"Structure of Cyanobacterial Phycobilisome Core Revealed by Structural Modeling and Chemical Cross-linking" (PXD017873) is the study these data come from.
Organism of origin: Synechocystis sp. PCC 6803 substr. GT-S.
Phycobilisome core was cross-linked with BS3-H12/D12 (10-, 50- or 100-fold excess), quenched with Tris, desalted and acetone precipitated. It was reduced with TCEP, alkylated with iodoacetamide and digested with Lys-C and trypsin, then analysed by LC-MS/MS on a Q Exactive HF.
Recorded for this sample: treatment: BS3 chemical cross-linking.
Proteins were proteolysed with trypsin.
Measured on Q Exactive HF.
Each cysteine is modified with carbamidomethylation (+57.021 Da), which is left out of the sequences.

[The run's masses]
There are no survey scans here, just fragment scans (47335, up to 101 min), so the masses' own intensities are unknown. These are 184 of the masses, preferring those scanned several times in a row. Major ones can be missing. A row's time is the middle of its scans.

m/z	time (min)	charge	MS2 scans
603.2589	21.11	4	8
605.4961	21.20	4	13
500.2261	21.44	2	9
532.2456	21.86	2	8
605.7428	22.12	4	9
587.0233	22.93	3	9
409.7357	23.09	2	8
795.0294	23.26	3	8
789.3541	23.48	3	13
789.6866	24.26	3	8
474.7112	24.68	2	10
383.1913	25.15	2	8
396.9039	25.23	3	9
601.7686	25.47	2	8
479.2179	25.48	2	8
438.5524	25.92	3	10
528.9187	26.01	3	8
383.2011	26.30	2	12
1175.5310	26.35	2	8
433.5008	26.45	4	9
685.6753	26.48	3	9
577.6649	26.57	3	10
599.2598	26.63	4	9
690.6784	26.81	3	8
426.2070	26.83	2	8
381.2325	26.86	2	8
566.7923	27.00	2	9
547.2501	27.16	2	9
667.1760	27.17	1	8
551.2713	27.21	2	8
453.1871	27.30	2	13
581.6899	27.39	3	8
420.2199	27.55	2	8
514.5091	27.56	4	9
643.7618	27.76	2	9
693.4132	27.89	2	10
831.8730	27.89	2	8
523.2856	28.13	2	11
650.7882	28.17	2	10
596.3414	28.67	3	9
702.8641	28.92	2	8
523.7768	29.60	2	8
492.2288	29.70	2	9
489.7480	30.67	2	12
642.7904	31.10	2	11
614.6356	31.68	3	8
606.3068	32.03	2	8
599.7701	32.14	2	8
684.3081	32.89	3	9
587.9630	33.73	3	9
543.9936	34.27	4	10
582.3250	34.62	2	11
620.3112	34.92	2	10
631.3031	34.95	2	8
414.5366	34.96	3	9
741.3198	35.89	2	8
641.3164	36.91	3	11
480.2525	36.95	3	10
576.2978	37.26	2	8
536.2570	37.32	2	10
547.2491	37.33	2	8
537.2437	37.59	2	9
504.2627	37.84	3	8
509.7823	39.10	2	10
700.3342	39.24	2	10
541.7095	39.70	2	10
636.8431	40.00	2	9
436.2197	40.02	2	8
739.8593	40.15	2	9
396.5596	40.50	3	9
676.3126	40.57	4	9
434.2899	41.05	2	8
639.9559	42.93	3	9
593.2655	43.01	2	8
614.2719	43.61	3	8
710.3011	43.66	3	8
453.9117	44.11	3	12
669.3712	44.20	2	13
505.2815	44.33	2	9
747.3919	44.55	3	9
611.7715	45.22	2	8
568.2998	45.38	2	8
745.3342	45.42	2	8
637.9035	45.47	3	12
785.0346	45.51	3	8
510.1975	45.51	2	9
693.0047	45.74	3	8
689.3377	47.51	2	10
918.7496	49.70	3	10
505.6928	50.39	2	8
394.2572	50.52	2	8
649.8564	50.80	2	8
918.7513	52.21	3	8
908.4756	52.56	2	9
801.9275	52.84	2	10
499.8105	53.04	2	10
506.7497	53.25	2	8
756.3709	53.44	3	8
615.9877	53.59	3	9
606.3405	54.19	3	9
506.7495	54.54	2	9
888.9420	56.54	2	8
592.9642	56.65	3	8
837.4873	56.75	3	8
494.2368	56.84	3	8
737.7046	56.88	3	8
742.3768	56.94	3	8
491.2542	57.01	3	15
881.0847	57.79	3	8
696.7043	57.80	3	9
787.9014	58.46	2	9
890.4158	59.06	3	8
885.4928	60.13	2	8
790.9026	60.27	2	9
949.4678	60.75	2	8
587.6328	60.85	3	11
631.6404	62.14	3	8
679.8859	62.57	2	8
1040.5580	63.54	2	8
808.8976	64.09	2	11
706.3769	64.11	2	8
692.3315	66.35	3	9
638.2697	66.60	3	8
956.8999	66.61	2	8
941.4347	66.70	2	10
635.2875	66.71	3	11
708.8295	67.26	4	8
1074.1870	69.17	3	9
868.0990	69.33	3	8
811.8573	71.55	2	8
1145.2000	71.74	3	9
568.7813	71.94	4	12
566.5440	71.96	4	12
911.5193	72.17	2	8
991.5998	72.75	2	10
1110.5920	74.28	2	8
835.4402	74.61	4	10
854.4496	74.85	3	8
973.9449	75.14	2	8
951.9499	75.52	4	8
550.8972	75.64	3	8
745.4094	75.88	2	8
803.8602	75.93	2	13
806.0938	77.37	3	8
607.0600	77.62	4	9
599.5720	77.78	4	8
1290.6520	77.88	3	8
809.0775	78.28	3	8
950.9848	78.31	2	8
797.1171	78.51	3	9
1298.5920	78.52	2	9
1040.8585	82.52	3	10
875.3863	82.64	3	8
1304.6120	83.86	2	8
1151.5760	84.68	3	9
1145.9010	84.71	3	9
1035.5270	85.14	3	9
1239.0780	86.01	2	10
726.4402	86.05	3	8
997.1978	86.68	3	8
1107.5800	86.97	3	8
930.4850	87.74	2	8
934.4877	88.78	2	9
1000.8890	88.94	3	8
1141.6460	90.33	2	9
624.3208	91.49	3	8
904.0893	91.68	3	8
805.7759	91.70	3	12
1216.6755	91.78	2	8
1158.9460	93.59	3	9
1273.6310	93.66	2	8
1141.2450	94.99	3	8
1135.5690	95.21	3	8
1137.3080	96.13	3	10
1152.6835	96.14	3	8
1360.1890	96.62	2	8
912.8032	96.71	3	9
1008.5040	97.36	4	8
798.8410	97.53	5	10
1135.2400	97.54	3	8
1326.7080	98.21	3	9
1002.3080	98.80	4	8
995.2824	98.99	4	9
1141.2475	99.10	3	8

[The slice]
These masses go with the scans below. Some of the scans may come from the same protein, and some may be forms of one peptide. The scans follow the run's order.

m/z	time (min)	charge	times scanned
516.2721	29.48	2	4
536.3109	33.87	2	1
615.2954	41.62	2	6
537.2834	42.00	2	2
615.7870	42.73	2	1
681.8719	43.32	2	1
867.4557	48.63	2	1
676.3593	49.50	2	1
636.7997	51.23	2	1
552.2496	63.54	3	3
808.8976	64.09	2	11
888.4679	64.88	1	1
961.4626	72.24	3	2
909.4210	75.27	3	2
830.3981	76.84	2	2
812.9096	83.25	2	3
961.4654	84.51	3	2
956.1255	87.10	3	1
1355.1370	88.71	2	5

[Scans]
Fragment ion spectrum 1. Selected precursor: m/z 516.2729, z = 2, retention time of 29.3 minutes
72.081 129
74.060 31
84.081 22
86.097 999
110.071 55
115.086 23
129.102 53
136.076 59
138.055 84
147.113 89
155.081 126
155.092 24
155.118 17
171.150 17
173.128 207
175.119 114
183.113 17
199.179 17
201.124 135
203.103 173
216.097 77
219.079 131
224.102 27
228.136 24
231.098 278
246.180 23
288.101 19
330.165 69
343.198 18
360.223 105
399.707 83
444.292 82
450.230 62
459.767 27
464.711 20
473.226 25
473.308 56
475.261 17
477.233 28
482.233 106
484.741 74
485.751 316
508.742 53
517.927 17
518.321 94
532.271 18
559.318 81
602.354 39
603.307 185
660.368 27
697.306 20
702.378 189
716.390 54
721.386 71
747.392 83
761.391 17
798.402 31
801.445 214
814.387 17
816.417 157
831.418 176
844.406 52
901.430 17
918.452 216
Shortlist:
1. LSN(+0.98)NEINVK 95%
Protein: Phycobiliprotein ApcE (apcE, Q55544)
Fragment annotation:
  147.113 y1 +K
  246.180 y2 +V
  360.223 y3 +N
  473.308 y4 +I
  602.354 y5 +E
  716.390 y6 +N
  831.418 y7 +N(+0.98)
  918.452 y8 +S
  201.124 b2 +LS
  129.102 y1-H2O
  343.198 y3-NH3
  814.387 y7-NH3
  901.430 y8-NH3
  183.113 b2-H2O
  173.128 a2
  72.081 Imm-V
  84.081 Imm-K-NH3
  86.097 Imm-L/I

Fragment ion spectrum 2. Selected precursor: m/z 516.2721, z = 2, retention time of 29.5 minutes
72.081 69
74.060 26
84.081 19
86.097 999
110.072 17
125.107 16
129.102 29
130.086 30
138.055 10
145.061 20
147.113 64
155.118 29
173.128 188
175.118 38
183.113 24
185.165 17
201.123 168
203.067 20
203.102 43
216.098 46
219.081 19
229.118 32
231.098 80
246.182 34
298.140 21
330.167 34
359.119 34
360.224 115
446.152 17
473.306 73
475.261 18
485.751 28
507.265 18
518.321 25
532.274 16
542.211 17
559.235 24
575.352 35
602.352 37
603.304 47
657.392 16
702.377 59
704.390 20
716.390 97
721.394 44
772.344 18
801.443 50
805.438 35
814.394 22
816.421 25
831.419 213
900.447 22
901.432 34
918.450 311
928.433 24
The same precursor as scan 1 and at about the same time. Recurring here: scan 1's y1, y2, y3, y4, y5, y6, y7 and y8.
Shortlist:
1. LSN(+0.98)NEINVK 98%
Protein: Phycobiliprotein ApcE (apcE, Q55544)
Fragment annotation:
  147.113 y1 +K
  246.182 y2 +V
  360.224 y3 +N
  473.306 y4 +I
  602.352 y5 +E
  716.390 y6 +N
  831.419 y7 +N(+0.98)
  918.450 y8 +S
  201.123 b2 +LS
  559.235 b5 +N(+0.98)NE
  129.102 y1-H2O
  130.086 y1-NH3
  814.394 y7-NH3
  900.447 y8-H2O
  901.432 y8-NH3
  183.113 b2-H2O
  298.140 b3-H2O
  542.211 b5-NH3
  173.128 a2
  507.265 precursor-H2O++
  203.067 int. SN(+0.98)
  359.119 int. N(+0.98)NE
  446.152 int. SN(+0.98)NE
  72.081 Imm-V
  84.081 Imm-K-NH3
  86.097 Imm-L/I

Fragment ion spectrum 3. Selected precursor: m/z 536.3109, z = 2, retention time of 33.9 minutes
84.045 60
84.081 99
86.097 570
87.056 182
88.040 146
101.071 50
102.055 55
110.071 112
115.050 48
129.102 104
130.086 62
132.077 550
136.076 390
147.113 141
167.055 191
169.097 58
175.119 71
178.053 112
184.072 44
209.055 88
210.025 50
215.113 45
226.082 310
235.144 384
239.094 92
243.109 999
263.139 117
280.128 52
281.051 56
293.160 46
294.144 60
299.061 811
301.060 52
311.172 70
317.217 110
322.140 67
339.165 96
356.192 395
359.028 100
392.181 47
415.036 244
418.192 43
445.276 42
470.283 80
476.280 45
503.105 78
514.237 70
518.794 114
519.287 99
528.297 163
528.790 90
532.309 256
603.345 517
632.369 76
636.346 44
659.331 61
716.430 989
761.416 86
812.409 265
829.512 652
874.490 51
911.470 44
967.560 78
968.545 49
Shortlist:
1. NQILASQGLK 99%
Protein: Phycobiliprotein ApcE (apcE, Q55544)
Fragment annotation:
  147.113 y1 +K
  317.217 y3 +GL
  445.276 y4 +Q
  532.309 y5 +S
  603.345 y6 +A
  716.430 y7 +L
  829.512 y8 +I
  243.109 b2 +NQ
  356.192 b3 +I
  129.102 y1-H2O
  130.086 y1-NH3
  470.283 y9-H2O++
  226.082 b2-NH3
  339.165 b3-NH3
  87.056 a1
  215.113 a2
  84.045 Imm-Q-NH3
  84.081 Imm-K-NH3
  86.097 Imm-L/I
  101.071 Imm-Q

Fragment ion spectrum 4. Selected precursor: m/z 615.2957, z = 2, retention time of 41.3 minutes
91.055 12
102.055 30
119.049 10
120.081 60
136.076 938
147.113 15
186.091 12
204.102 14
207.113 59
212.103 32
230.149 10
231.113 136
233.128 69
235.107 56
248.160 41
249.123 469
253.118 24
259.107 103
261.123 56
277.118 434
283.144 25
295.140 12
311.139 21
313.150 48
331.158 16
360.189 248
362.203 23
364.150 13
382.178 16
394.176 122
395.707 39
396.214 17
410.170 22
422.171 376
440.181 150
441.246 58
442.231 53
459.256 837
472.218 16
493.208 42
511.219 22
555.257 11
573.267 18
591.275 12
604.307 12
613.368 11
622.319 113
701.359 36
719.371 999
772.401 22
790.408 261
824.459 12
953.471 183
Shortlist:
1. EFYAPYPNTK 99%
Protein: Phycobiliprotein ApcE (apcE, Q55544)
Fragment annotation:
  147.113 y1 +K
  248.160 y2 +T
  362.203 y3 +N
  459.256 y4 +P
  622.319 y5 +Y
  719.371 y6 +P
  360.189 y6++
  790.408 y7 +A
  395.707 y7++
  953.471 y8 +Y
  277.118 b2 +EF
  440.181 b3 +Y
  511.219 b4 +A
  230.149 y2-H2O
  441.246 y4-H2O
  442.231 y4-NH3
  604.307 y5-H2O
  701.359 y6-H2O
  772.401 y7-H2O
  259.107 b2-H2O
  422.171 b3-H2O
  493.208 b4-H2O
  102.055 a1
  249.123 a2
  207.113 int. YA-CO
  212.103 int. PN
  233.128 int. PY-CO
  235.107 int. YA
  261.123 int. PY
  283.144 int. FY-CO
  295.140 int. PNT-H2O
  311.139 int. FY
  313.150 int. PNT
  382.178 int. FYA
  472.218 int. PYPN
  573.267 int. PYPNT
  120.081 Imm-F
  136.076 Imm-Y

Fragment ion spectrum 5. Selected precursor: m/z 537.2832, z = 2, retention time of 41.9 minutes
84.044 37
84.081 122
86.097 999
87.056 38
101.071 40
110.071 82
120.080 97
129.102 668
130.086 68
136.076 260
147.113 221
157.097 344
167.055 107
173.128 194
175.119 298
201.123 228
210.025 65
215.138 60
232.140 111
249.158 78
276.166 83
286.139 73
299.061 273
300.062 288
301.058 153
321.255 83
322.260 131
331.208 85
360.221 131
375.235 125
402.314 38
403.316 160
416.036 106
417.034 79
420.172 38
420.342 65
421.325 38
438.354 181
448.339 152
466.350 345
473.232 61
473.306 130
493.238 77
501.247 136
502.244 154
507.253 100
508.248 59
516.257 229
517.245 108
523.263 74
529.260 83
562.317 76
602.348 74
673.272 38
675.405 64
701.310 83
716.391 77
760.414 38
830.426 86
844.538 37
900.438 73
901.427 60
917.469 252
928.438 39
Compared with scan 1, this peptide measures about 42.02 Da heavier. Shared peaks include that scan's y1, y3, y4, y5 and y6.
Shortlist:
1. (+43.01)-LSNNEINVK 90%
Protein: Phycobiliprotein ApcE (apcE, Q55544)
Fragment annotation:
  147.113 y1 +K
  360.221 y3 +NV
  473.306 y4 +I
  602.348 y5 +E
  716.391 y6 +N
  830.426 y7 +N
  917.469 y8 +S
  157.097 b1 +(+43.01)-L
  130.086 y1-NH3
  900.438 y8-NH3
  129.102 a1
  84.044 Imm-E-H2O
  84.081 Imm-K-NH3
  86.097 Imm-L/I
  87.056 Imm-N

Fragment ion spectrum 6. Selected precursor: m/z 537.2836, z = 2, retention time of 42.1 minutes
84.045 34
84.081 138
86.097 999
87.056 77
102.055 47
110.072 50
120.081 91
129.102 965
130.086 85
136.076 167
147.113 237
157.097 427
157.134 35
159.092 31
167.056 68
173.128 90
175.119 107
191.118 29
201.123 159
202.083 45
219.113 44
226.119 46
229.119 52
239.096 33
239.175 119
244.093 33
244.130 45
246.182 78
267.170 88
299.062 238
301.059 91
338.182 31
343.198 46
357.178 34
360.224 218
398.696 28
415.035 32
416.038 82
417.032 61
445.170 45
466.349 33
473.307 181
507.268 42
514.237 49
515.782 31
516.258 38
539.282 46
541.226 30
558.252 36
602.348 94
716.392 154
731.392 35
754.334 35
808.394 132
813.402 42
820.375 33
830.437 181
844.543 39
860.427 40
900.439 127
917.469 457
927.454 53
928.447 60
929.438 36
The same precursor as scan 5 and at about the same time. Shared peaks include that scan's b1, y1, y3, y4, y5, y6, y7 and y8.
Shortlist:
1. (+43.01)-LSNNEINVK 85%
Protein: Phycobiliprotein ApcE (apcE, Q55544)
Fragment annotation:
  147.113 y1 +K
  246.182 y2 +V
  360.224 y3 +N
  473.307 y4 +I
  602.348 y5 +E
  716.392 y6 +N
  830.437 y7 +N
  917.469 y8 +S
  157.097 b1 +(+43.01)-L
  244.130 b2 +S
  927.454 b8
  130.086 y1-NH3
  343.198 y3-NH3
  813.402 y7-NH3
  900.439 y8-NH3
  226.119 b2-H2O
  129.102 a1
  202.083 int. SN
  244.093 int. NE
  357.178 int. NEI
  445.170 int. SNNE
  84.045 Imm-E-H2O
  84.081 Imm-K-NH3
  86.097 Imm-L/I
  87.056 Imm-N
  102.055 Imm-E

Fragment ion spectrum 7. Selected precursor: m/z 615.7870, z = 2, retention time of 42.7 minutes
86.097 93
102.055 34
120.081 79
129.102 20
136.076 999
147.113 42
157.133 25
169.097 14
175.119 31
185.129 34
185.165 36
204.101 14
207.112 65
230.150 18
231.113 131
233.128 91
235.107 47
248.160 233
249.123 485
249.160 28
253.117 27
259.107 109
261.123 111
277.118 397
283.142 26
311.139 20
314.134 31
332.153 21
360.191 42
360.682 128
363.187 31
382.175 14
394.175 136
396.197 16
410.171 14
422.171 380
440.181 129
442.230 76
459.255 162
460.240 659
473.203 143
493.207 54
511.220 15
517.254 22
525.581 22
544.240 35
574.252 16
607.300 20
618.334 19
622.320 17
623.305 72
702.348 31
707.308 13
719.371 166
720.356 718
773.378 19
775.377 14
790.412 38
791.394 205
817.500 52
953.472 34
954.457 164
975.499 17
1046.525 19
Compared with scan 4, the neutral mass is about 0.98 Da heavier. The peaks in common include that scan's b2, b3, b4, y1 and y2. Moved by the same mass, divided by the ion's charge: scan 4's y3 to 363.187, y4 to 460.240, y5 to 623.305, y6 to 720.356, y6++ to 360.682.
Shortlist:
1. EFYAPYPN(+0.98)TK 99%
Protein: Phycobiliprotein ApcE (apcE, Q55544)
Fragment annotation:
  147.113 y1 +K
  248.160 y2 +T
  363.187 y3 +N(+0.98)
  460.240 y4 +P
  623.305 y5 +Y
  720.356 y6 +P
  360.682 y6++
  791.394 y7 +A
  396.197 y7++
  954.457 y8 +Y
  277.118 b2 +EF
  440.181 b3 +Y
  511.220 b4 +A
  129.102 y1-H2O
  230.150 y2-H2O
  442.230 y4-H2O
  702.348 y6-H2O
  773.378 y7-H2O
  259.107 b2-H2O
  422.171 b3-H2O
  493.207 b4-H2O
  102.055 a1
  249.123 a2
  169.097 int. AP
  207.112 int. YA-CO
  233.128 int. PY-CO
  235.107 int. YA
  261.123 int. PY
  283.142 int. FY-CO
  311.139 int. FY
  314.134 int. PN(+0.98)T
  382.175 int. FYA
  473.203 int. PYPN(+0.98)
  574.252 int. PYPN(+0.98)T
  120.081 Imm-F
  136.076 Imm-Y

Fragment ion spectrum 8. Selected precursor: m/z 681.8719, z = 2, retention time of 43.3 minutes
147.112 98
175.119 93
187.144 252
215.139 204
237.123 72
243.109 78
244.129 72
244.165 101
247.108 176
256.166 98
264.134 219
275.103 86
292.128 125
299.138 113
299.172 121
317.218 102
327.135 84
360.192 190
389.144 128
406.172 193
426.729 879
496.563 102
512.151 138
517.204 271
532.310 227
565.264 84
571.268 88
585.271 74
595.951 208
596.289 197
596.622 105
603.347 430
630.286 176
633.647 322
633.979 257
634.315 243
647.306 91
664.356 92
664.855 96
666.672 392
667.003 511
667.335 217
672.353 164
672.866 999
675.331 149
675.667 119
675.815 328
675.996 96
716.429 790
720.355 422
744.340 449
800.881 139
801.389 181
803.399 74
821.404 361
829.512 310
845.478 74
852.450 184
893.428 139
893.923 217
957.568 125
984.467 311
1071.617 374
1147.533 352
Against scan 3, the neutral mass is about 291.12 Da heavier. Shared peaks include scan 3's y1, y3, y5, y6, y7 and y8. Shifted by that mass: scan 3's b3 to 647.306 (b5 here).
Shortlist:
1. QYNQILASQGLK 99%
Protein: Phycobiliprotein ApcE (apcE, Q55544)
Fragment annotation:
  147.112 y1 +K
  317.218 y3 +GL
  532.310 y5 +SQ
  603.347 y6 +A
  716.429 y7 +L
  829.512 y8 +I
  957.568 y9 +Q
  1071.617 y10 +N
  292.128 b2 +QY
  406.172 b3 +N
  647.306 b5 +QI
  275.103 b2-NH3
  389.144 b3-NH3
  517.204 b4-NH3
  630.286 b5-NH3
  264.134 a2
  672.866 precursor-H2O++
  299.172 int. QGL

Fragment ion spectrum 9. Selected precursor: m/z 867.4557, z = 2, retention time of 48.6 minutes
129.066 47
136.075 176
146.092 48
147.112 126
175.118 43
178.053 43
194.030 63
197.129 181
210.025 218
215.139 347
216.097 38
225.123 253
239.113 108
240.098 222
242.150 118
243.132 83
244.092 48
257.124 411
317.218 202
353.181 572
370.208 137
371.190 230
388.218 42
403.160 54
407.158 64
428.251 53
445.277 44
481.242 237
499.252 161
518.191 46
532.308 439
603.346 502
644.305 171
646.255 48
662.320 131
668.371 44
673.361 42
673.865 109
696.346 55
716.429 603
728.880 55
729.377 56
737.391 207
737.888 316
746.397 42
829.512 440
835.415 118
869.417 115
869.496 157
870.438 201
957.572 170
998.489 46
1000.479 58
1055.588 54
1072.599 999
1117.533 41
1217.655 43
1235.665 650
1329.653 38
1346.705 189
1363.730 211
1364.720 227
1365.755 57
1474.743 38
Against scan 8, the neutral mass is about 371.17 Da heavier. Shared peaks include that scan's y1, y3, y5, y6, y7, y8 and y9.
Shortlist:
1. EIQQYN(+0.98)QILASQGLK 98%
Protein: Phycobiliprotein ApcE (apcE, Q55544)
Fragment annotation:
  147.112 y1 +K
  317.218 y3 +GL
  445.277 y4 +Q
  532.308 y5 +S
  603.346 y6 +A
  716.429 y7 +L
  829.512 y8 +I
  957.572 y9 +Q
  1072.599 y10 +N(+0.98)
  1235.665 y11 +Y
  1363.730 y12 +Q
  746.397 y13++ +Q
  243.132 b2 +EI
  371.190 b3 +Q
  499.252 b4 +Q
  662.320 b5 +Y
  428.251 y4-NH3
  1217.655 y11-H2O
  1346.705 y12-NH3
  673.361 y12-H2O++
  737.391 y13-H2O++
  737.888 y13-NH3++
  225.123 b2-H2O
  353.181 b3-H2O
  481.242 b4-H2O
  644.305 b5-H2O
  1000.479 b8-H2O
  215.139 a2
  216.097 int. SQ
  242.150 int. IQ
  244.092 int. N(+0.98)Q
  257.124 int. QQ
  370.208 int. IQQ
  407.158 int. QYN(+0.98)
  136.075 Imm-Y

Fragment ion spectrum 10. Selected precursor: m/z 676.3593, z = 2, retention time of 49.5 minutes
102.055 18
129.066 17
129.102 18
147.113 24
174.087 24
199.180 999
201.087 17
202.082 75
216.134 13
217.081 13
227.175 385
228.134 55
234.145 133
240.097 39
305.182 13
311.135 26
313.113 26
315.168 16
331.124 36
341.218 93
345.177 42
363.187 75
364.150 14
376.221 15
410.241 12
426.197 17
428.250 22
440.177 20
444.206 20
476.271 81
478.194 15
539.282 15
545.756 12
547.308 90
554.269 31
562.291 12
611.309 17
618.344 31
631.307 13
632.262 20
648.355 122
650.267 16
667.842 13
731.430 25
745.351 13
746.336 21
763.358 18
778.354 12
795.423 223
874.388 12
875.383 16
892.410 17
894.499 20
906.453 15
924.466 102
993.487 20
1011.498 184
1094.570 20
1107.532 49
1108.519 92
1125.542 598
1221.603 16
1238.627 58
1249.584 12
Shortlist:
1. IINSEFTALESK 99%
Protein: Phycobiliprotein ApcE (apcE, Q55544)
Fragment annotation:
  147.113 y1 +K
  234.145 y2 +S
  363.187 y3 +E
  476.271 y4 +L
  547.308 y5 +A
  648.355 y6 +T
  795.423 y7 +F
  924.466 y8 +E
  1011.498 y9 +S
  1125.542 y10 +N
  1238.627 y11 +I
  227.175 b2 +II
  341.218 b3 +N
  428.250 b4 +S
  129.102 y1-H2O
  216.134 y2-H2O
  345.177 y3-H2O
  906.453 y8-H2O
  993.487 y9-H2O
  1107.532 y10-H2O
  1108.519 y10-NH3
  554.269 y10-H2O++
  1221.603 y11-NH3
  410.241 b4-H2O
  539.282 b5-H2O
  199.180 a2
  667.842 precursor-NH3++
  174.087 int. NS-CO
  202.082 int. NS
  217.081 int. SE
  228.134 int. IN
  313.113 int. NSE-H2O
  315.168 int. INS
  331.124 int. NSE
  364.150 int. SEF
  444.206 int. INSE
  478.194 int. NSEF
  102.055 Imm-E

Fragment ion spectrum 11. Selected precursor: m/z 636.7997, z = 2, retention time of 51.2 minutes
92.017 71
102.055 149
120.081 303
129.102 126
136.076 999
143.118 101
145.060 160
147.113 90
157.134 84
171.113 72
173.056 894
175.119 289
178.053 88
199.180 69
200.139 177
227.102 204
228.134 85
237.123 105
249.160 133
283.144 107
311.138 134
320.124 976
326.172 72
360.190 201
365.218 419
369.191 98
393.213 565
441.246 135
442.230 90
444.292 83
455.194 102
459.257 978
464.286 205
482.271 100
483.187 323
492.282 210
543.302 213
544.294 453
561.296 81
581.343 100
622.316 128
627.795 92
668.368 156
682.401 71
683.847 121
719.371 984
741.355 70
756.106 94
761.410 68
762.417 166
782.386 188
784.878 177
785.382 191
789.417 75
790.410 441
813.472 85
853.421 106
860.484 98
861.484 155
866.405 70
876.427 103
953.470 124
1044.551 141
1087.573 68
Against scan 4, this peptide measures about 43.01 Da heavier. Shared peaks include scan 4's y1, y4, y5, y6, y6++, y7 and y8. Moved by the same mass: that scan's b2 to 320.124, b3 to 483.187.
Shortlist:
1. (+43.01)-EFYAPYPNTK 90%
Protein: Phycobiliprotein ApcE (apcE, Q55544)
Fragment annotation:
  147.113 y1 +K
  459.257 y4 +PNT
  622.316 y5 +Y
  719.371 y6 +P
  360.190 y6++
  790.410 y7 +A
  953.470 y8 +Y
  173.056 b1 +(+43.01)-E
  320.124 b2 +F
  483.187 b3 +Y
  129.102 y1-H2O
  441.246 y4-H2O
  442.230 y4-NH3
  145.060 a1
  455.194 a3
  627.795 precursor-H2O++
  283.144 int. FY-CO
  311.138 int. FY
  102.055 Imm-E
  120.081 Imm-F
  136.076 Imm-Y

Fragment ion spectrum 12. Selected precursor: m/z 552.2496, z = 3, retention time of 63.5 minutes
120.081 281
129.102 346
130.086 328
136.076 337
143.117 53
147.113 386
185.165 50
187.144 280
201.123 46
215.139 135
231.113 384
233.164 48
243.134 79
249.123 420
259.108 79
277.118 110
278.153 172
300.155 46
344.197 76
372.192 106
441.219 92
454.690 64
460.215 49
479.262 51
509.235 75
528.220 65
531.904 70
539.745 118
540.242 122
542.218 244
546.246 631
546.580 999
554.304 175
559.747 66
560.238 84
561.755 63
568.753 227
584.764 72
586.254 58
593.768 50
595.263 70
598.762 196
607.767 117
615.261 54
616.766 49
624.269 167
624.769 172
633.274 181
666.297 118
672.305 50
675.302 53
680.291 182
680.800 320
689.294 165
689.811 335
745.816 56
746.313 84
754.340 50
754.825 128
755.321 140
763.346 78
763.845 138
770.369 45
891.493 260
Shortlist: unknown

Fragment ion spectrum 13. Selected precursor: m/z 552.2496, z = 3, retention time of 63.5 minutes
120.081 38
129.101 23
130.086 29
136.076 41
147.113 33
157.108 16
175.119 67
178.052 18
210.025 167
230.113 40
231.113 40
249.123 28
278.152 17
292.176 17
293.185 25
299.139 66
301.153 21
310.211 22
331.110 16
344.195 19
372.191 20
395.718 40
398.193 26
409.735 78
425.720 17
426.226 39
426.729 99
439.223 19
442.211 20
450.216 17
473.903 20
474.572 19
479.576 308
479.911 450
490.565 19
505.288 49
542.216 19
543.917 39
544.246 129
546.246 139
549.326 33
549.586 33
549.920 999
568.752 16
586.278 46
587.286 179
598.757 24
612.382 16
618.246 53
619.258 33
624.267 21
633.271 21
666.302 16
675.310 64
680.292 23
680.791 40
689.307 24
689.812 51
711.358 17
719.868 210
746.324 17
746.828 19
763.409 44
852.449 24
Shortlist:
1. EFIEGLGTSELYMK and a calcium ion in place of two protons (+37.947 Da), position not fixed by the fragments 40%
Protein: Phycobiliprotein ApcE (apcE, Q55544), if the peptide is right
Fragment annotation:
  147.113 y1 +K
  278.152 y2 +M
  568.752 y10++
  633.271 y11++ +E
  689.812 y12++ +I
  129.101 y1-H2O
  130.086 y1-NH3
  624.267 y11-H2O++
  372.191 b3-H2O
  249.123 a2
  546.246 precursor-H2O+++
  120.081 Imm-F
  136.076 Imm-Y

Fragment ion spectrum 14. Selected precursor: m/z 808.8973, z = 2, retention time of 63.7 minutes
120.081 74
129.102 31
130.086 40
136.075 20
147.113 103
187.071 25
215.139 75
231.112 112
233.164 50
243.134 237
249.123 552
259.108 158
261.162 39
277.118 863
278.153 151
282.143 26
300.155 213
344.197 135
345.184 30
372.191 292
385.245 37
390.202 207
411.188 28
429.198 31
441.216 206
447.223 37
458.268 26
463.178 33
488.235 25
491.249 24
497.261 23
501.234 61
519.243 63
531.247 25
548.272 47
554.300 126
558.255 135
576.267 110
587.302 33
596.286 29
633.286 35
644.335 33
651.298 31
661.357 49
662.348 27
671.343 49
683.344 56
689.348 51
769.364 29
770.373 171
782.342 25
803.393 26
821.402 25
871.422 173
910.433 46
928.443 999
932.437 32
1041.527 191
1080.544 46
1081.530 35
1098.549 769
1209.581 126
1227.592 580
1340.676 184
Shortlist:
1. EFIEGLGTSELYMK 99%
Protein: Phycobiliprotein ApcE (apcE, Q55544)
Fragment annotation:
  147.113 y1 +K
  278.153 y2 +M
  441.216 y3 +Y
  554.300 y4 +L
  683.344 y5 +E
  770.373 y6 +S
  871.422 y7 +T
  928.443 y8 +G
  1041.527 y9 +L
  1098.549 y10 +G
  1227.592 y11 +E
  1340.676 y12 +I
  277.118 b2 +EF
  390.202 b3 +I
  519.243 b4 +E
  576.267 b5 +G
  689.348 b6 +L
  129.102 y1-H2O
  130.086 y1-NH3
  910.433 y8-H2O
  1080.544 y10-H2O
  1081.530 y10-NH3
  1209.581 y11-H2O
  259.108 b2-H2O
  372.191 b3-H2O
  501.234 b4-H2O
  558.255 b5-H2O
  671.343 b6-H2O
  249.123 a2
  491.249 a4
  548.272 a5
  661.357 a6
  187.071 int. EG
  215.139 int. IE-CO
  233.164 int. FI-CO
  243.134 int. IE
  261.162 int. FI
  282.143 int. IEG-H2O
  300.155 int. IEG
  447.223 int. FIEG
  120.081 Imm-F
  136.075 Imm-Y

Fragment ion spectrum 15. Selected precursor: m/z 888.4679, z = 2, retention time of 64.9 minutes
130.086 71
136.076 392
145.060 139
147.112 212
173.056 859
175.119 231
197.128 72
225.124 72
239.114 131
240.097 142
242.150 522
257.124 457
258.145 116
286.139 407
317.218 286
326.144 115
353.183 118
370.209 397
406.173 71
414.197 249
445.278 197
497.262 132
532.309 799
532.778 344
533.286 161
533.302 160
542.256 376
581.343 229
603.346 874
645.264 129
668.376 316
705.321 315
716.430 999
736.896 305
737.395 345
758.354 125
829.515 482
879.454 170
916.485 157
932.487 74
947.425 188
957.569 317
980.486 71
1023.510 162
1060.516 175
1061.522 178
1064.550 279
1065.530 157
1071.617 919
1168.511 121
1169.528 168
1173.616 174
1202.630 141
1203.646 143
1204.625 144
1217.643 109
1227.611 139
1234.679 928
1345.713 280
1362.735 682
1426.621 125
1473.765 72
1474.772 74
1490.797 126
Against scan 9, the neutral mass is about 42.02 Da heavier. Recurring here: that scan's y1, y3, y4, y5, y6, y7, y8 and y9.
Shortlist:
1. (+43.01)-EIQQYNQILASQGLK 90%
Protein: Phycobiliprotein ApcE (apcE, Q55544)
Fragment annotation:
  147.112 y1 +K
  317.218 y3 +GL
  445.278 y4 +Q
  532.309 y5 +S
  603.346 y6 +A
  716.430 y7 +L
  829.515 y8 +I
  957.569 y9 +Q
  1071.617 y10 +N
  1234.679 y11 +Y
  1362.735 y12 +Q
  1490.797 y13 +Q
  173.056 b1 +(+43.01)-E
  286.139 b2 +I
  414.197 b3 +Q
  542.256 b4 +Q
  705.321 b5 +Y
  947.425 b7 +NQ
  1060.516 b8 +I
  130.086 y1-NH3
  1217.643 y11-NH3
  1345.713 y12-NH3
  1473.765 y13-NH3
  736.896 y13-H2O++
  737.395 y13-NH3++
  1227.611 b10-NH3
  145.060 a1
  258.145 a2
  879.454 precursor-H2O++
  242.150 int. IQ
  257.124 int. QQ
  370.209 int. IQQ
  406.173 int. QYN
  136.076 Imm-Y
  1061.522 b8 isotope
  1474.772 y13-NH3 isotope

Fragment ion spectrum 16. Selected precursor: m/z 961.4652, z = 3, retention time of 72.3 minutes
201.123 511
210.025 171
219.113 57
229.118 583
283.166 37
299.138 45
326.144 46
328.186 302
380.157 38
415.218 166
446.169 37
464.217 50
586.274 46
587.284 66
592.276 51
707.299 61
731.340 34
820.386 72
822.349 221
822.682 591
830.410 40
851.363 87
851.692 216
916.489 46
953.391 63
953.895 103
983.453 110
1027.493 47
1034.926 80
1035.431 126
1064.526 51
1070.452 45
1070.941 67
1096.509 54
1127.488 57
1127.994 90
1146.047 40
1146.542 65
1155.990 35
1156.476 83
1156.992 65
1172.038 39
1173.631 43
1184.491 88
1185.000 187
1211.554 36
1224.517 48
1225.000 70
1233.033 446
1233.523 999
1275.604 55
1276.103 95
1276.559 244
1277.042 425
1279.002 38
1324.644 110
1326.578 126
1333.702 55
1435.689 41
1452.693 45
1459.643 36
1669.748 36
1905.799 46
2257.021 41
Shortlist:
1. AFIGAMVNGM(+15.99)EYLQTFGEDTVPYRR picked at isotope +1 55%
Protein: Phycobiliprotein ApcE (apcE, Q55544), if the peptide is right
Fragment annotation:
  1096.509 y18++
  1146.047 y19++ +V
  1211.554 y20++ +M
  1275.604 y22++ +GA
  219.113 b2 +AF
  1146.542 y19++ isotope
  1276.103 y22++ isotope

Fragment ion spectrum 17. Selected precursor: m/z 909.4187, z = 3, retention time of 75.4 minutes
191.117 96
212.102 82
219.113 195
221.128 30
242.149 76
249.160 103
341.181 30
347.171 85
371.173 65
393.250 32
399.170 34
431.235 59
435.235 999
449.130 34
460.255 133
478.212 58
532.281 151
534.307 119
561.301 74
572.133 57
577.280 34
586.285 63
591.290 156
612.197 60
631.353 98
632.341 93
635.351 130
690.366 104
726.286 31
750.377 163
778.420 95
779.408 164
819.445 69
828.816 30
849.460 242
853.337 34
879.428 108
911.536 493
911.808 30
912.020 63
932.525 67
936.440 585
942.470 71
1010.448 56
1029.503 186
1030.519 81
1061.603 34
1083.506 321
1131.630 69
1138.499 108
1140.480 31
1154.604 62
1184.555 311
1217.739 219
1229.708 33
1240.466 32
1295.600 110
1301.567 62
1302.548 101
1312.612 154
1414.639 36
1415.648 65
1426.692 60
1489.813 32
Shortlist:
1. AFIGAMVN(+0.98)GM(+15.99)EYLQTFGEDTVPYR 95%
Protein: Phycobiliprotein ApcE (apcE, Q55544)
Fragment annotation:
  435.235 y3 +PYR
  534.307 y4 +V
  635.351 y5 +T
  750.377 y6 +D
  879.428 y7 +E
  936.440 y8 +G
  1083.506 y9 +F
  1184.555 y10 +T
  1312.612 y11 +Q
  219.113 b2 +AF
  460.255 b5 +IGA
  591.290 b6 +M
  690.366 b7 +V
  1138.499 b11
  1301.567 b12 +Y
  1414.639 b13 +L
  1295.600 y11-NH3
  1010.448 y17-NH3++
  191.117 a2
  242.149 int. LQ
  449.130 int. N(+0.98)GM(+15.99)E

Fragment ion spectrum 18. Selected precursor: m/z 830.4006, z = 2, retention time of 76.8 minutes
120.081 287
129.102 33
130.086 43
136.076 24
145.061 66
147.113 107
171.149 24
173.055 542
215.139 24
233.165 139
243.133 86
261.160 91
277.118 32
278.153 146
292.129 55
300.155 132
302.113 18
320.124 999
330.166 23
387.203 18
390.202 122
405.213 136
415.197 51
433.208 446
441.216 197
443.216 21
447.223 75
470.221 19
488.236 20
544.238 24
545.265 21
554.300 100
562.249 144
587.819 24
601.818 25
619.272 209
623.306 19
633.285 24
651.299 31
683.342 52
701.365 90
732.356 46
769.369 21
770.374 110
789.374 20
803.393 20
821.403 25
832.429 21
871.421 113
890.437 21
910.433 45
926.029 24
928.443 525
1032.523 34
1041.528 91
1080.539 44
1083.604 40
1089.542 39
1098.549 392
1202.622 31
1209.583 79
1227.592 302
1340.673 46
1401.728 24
Relative to scan 14, this peptide measures about 43.01 Da heavier. Shared peaks include that scan's y5, y6, y7, y8, y9, y10, y11 and y12. Moved by the same mass: scan 14's b2 to 320.124, b3 to 433.208, b4 to 562.249, b5 to 619.272, b6 to 732.356.
Shortlist:
1. (+43.01)-EFIEGLGTSELYMK 90%
Protein: Phycobiliprotein ApcE (apcE, Q55544)
Fragment annotation:
  147.113 y1 +K
  278.153 y2 +M
  441.216 y3 +Y
  554.300 y4 +L
  683.342 y5 +E
  770.374 y6 +S
  871.421 y7 +T
  928.443 y8 +G
  1041.528 y9 +L
  1098.549 y10 +G
  1227.592 y11 +E
  1340.673 y12 +I
  173.055 b1 +(+43.01)-E
  320.124 b2 +F
  433.208 b3 +I
  562.249 b4 +E
  619.272 b5 +G
  732.356 b6 +L
  789.374 b7 +G
  129.102 y1-H2O
  130.086 y1-NH3
  910.433 y8-H2O
  1080.539 y10-H2O
  1209.583 y11-H2O
  302.113 b2-H2O
  415.197 b3-H2O
  544.238 b4-H2O
  145.061 a1
  292.129 a2
  405.213 a3
  215.139 int. IE-CO
  233.165 int. FI-CO
  243.133 int. IE
  261.160 int. FI
  300.155 int. IEG
  330.166 int. SEL
  390.202 int. FIE
  447.223 int. FIEG
  120.081 Imm-F
  136.076 Imm-Y

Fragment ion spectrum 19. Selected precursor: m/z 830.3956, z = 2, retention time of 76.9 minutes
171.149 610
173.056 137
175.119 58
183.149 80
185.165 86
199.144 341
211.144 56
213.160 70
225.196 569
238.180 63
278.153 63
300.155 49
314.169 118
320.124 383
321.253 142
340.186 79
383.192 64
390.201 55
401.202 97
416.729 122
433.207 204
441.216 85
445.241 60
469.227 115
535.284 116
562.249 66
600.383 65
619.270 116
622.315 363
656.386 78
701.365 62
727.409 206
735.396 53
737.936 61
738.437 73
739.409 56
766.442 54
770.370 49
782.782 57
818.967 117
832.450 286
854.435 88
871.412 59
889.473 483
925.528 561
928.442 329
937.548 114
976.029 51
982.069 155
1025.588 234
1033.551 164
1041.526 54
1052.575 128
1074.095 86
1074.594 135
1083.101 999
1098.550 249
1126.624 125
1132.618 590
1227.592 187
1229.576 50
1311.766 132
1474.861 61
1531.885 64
Same precursor as scan 18 and at about the same time. The peaks in common include that scan's b5, y2, y3, y6, y8, y9, y10 and y11.
Shortlist:
1. (+43.01)-EFIEGLGTSELYMK 90%
Protein: Phycobiliprotein ApcE (apcE, Q55544)
Fragment annotation:
  278.153 y2 +MK
  441.216 y3 +Y
  770.370 y6 +SEL
  928.442 y8 +GT
  1041.526 y9 +L
  1098.550 y10 +G
  1227.592 y11 +E
  173.056 b1 +(+43.01)-E
  320.124 b2 +F
  433.207 b3 +I
  562.249 b4 +E
  619.270 b5 +G

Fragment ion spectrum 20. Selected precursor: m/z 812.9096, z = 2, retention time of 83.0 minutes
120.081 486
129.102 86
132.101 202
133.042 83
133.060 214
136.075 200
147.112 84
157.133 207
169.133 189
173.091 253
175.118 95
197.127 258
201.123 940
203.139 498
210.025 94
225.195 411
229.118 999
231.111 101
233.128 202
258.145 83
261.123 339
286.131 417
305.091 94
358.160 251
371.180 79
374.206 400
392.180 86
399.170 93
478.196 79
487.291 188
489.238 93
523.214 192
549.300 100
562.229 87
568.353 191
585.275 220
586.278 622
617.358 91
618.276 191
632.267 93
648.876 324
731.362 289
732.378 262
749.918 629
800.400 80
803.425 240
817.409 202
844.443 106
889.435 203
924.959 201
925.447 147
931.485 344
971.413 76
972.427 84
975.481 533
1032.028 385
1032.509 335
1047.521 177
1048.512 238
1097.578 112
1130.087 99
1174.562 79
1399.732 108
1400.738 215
Shortlist:
1. DLEPYIINSEFTAL 99%
Protein: Phycobiliprotein ApcE (apcE, Q55544)
Fragment annotation:
  132.101 y1 +L
  203.139 y2 +A
  229.118 b2 +DL
  358.160 b3 +E
  618.276 b5 +PY
  731.362 b6 +I
  844.443 b7 +I
  1174.562 b10 +NSE
  201.123 a2
  374.206 int. PYI
  478.196 int. NSEF
  487.291 int. PYII
  120.081 Imm-F
  136.075 Imm-Y

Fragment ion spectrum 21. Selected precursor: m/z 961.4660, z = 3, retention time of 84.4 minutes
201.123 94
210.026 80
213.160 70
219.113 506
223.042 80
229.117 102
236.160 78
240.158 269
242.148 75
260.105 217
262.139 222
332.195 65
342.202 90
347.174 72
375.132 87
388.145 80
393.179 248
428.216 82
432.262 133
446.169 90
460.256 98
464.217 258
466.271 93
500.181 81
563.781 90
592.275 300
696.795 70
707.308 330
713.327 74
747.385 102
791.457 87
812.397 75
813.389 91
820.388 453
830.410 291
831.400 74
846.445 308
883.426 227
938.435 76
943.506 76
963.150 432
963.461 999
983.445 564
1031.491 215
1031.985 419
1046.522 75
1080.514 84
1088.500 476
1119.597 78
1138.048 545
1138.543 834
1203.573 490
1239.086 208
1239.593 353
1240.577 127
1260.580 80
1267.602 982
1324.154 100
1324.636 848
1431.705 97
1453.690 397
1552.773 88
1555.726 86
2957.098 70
Shortlist:
1. AFIGAM(+15.99)VNGMEYLQTFGEDTVPYRR picked at isotope +1 90%
Protein: Phycobiliprotein ApcE (apcE, Q55544)
Fragment annotation:
  791.457 y6
  1239.593 y10
  1031.491 y17++
  1088.500 y18++ +N
  1138.048 y19++ +V
  219.113 b2 +AF
  332.195 b3 +I
  460.256 b5 +GA
  820.388 b8 +M(+15.99)VN
  432.262 a5
  1031.985 y17++ isotope
  1138.543 y19++ isotope

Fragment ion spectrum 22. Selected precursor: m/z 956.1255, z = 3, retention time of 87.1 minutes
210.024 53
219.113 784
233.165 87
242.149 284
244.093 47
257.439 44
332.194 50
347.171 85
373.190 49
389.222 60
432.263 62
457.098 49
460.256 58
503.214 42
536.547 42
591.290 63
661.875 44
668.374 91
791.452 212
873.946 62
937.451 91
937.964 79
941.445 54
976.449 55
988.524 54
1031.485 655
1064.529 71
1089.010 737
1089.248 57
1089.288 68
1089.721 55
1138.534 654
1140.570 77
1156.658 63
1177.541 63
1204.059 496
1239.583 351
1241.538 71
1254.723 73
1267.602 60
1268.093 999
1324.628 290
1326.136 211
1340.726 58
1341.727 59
Compared with scan 17, the neutral mass is about 140.12 Da heavier. The peaks in common include that scan's b2, b5 and b6.
Shortlist:
1. AFIGAMVN(+0.98)GMEYLQTFGEDTVPYRR 90%
Protein: Phycobiliprotein ApcE (apcE, Q55544)
Fragment annotation:
  791.452 y6
  937.451 y15++
  1031.485 y17++ +GM
  1089.010 y18++ +N(+0.98)
  1138.534 y19++ +V
  1204.059 y20++ +M
  1239.583 y21++ +A
  1268.093 y22++ +G
  1324.628 y23++ +I
  219.113 b2 +AF
  332.194 b3 +I
  389.222 b4 +G
  460.256 b5 +A
  591.290 b6 +M
  432.263 a5
  242.149 int. LQ
  373.190 int. IGAM

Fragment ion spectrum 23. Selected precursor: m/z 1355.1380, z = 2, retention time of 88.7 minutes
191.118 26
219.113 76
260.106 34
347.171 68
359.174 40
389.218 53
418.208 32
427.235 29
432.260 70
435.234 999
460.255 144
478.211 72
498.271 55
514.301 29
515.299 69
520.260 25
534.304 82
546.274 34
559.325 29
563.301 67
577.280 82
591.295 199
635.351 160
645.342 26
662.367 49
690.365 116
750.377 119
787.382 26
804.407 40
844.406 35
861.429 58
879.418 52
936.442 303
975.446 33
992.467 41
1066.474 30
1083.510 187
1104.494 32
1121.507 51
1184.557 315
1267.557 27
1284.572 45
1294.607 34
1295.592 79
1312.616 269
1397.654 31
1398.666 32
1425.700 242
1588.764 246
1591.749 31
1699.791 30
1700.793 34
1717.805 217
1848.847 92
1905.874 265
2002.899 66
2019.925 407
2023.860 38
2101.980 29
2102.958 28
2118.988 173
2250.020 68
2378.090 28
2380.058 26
Relative to scan 17, the neutral mass is about 16.97 Da lighter. Shared peaks include that scan's y4, y5, y6, y7, y8, y9, y10 and y11. Shifted by that mass: scan 17's b11 to 1121.507, b12 to 1284.572, b13 to 1397.654.
Shortlist:
1. AFIGAMVNGMEYLQTFGEDTVPYR 99%
Protein: Phycobiliprotein ApcE (apcE, Q55544)
Fragment annotation:
  435.234 y3 +PYR
  534.304 y4 +V
  635.351 y5 +T
  750.377 y6 +D
  879.418 y7 +E
  936.442 y8 +G
  1083.510 y9 +F
  1184.557 y10 +T
  1312.616 y11 +Q
  1425.700 y12 +L
  1588.764 y13 +Y
  1717.805 y14 +E
  1848.847 y15 +M
  1905.874 y16 +G
  2019.925 y17 +N
  2118.988 y18 +V
  2250.020 y19 +M
  2378.090 y21 +GA
  219.113 b2 +AF
  389.218 b4 +IG
  460.255 b5 +A
  591.295 b6 +M
  690.365 b7 +V
  804.407 b8 +N
  861.429 b9 +G
  992.467 b10 +M
  1121.507 b11 +E
  1284.572 b12 +Y
  1397.654 b13 +L
  418.208 y3-NH3
  1066.474 y9-NH3
  1294.607 y11-H2O
  1295.592 y11-NH3
  1699.791 y14-H2O
  1700.793 y14-NH3
  2002.899 y17-NH3
  787.382 b8-NH3
  844.406 b9-NH3
  975.446 b10-NH3
  1104.494 b11-NH3
  1267.557 b12-NH3
  191.118 a2
  432.260 a5
  563.301 a6
  662.367 a7
  260.106 int. GAM
  359.174 int. GAMV
  1398.666 b13 isotope

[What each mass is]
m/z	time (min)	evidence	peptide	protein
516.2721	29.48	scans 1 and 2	LSN(+0.98)NEINVK	apcE
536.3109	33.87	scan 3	NQILASQGLK	apcE
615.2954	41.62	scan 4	EFYAPYPNTK	apcE
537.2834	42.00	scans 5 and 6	(+43.01)-LSNNEINVK	apcE
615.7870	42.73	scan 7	EFYAPYPN(+0.98)TK	apcE
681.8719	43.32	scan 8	QYNQILASQGLK	apcE
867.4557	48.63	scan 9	EIQQYN(+0.98)QILASQGLK	apcE
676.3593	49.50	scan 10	IINSEFTALESK	apcE
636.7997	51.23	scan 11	(+43.01)-EFYAPYPNTK	apcE
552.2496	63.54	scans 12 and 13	EFIEGLGTSELYMK with a calcium ion in place of two protons (+37.947 Da); the site is not settled (only a guess)	apcE, if the peptide is right
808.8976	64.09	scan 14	EFIEGLGTSELYMK	apcE
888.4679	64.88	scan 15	(+43.01)-EIQQYNQILASQGLK	apcE
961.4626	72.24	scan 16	AFIGAMVNGM(+15.99)EYLQTFGEDTVPYRR picked at isotope +1 (uncertain)	apcE, if the peptide is right
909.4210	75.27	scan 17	AFIGAMVN(+0.98)GM(+15.99)EYLQTFGEDTVPYR	apcE
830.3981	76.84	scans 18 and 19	(+43.01)-EFIEGLGTSELYMK	apcE
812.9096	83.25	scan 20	DLEPYIINSEFTAL	apcE
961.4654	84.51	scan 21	AFIGAM(+15.99)VNGMEYLQTFGEDTVPYRR picked at isotope +1	apcE
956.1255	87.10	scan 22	AFIGAMVN(+0.98)GMEYLQTFGEDTVPYRR	apcE
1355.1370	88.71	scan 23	AFIGAMVNGMEYLQTFGEDTVPYR	apcE

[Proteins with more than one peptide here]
- Scans 1, 2, 3, 4, 5, 6, 7, 8, 9, 10, 11, 14, 15, 17, 18, 19, 20, 21, 22 and 23: 10 peptides of Phycobiliprotein ApcE (apcE, Q55544). These scans cover residues 750-799 and 818-857 of its 896 residues. Scans 13 and 16 may belong here too.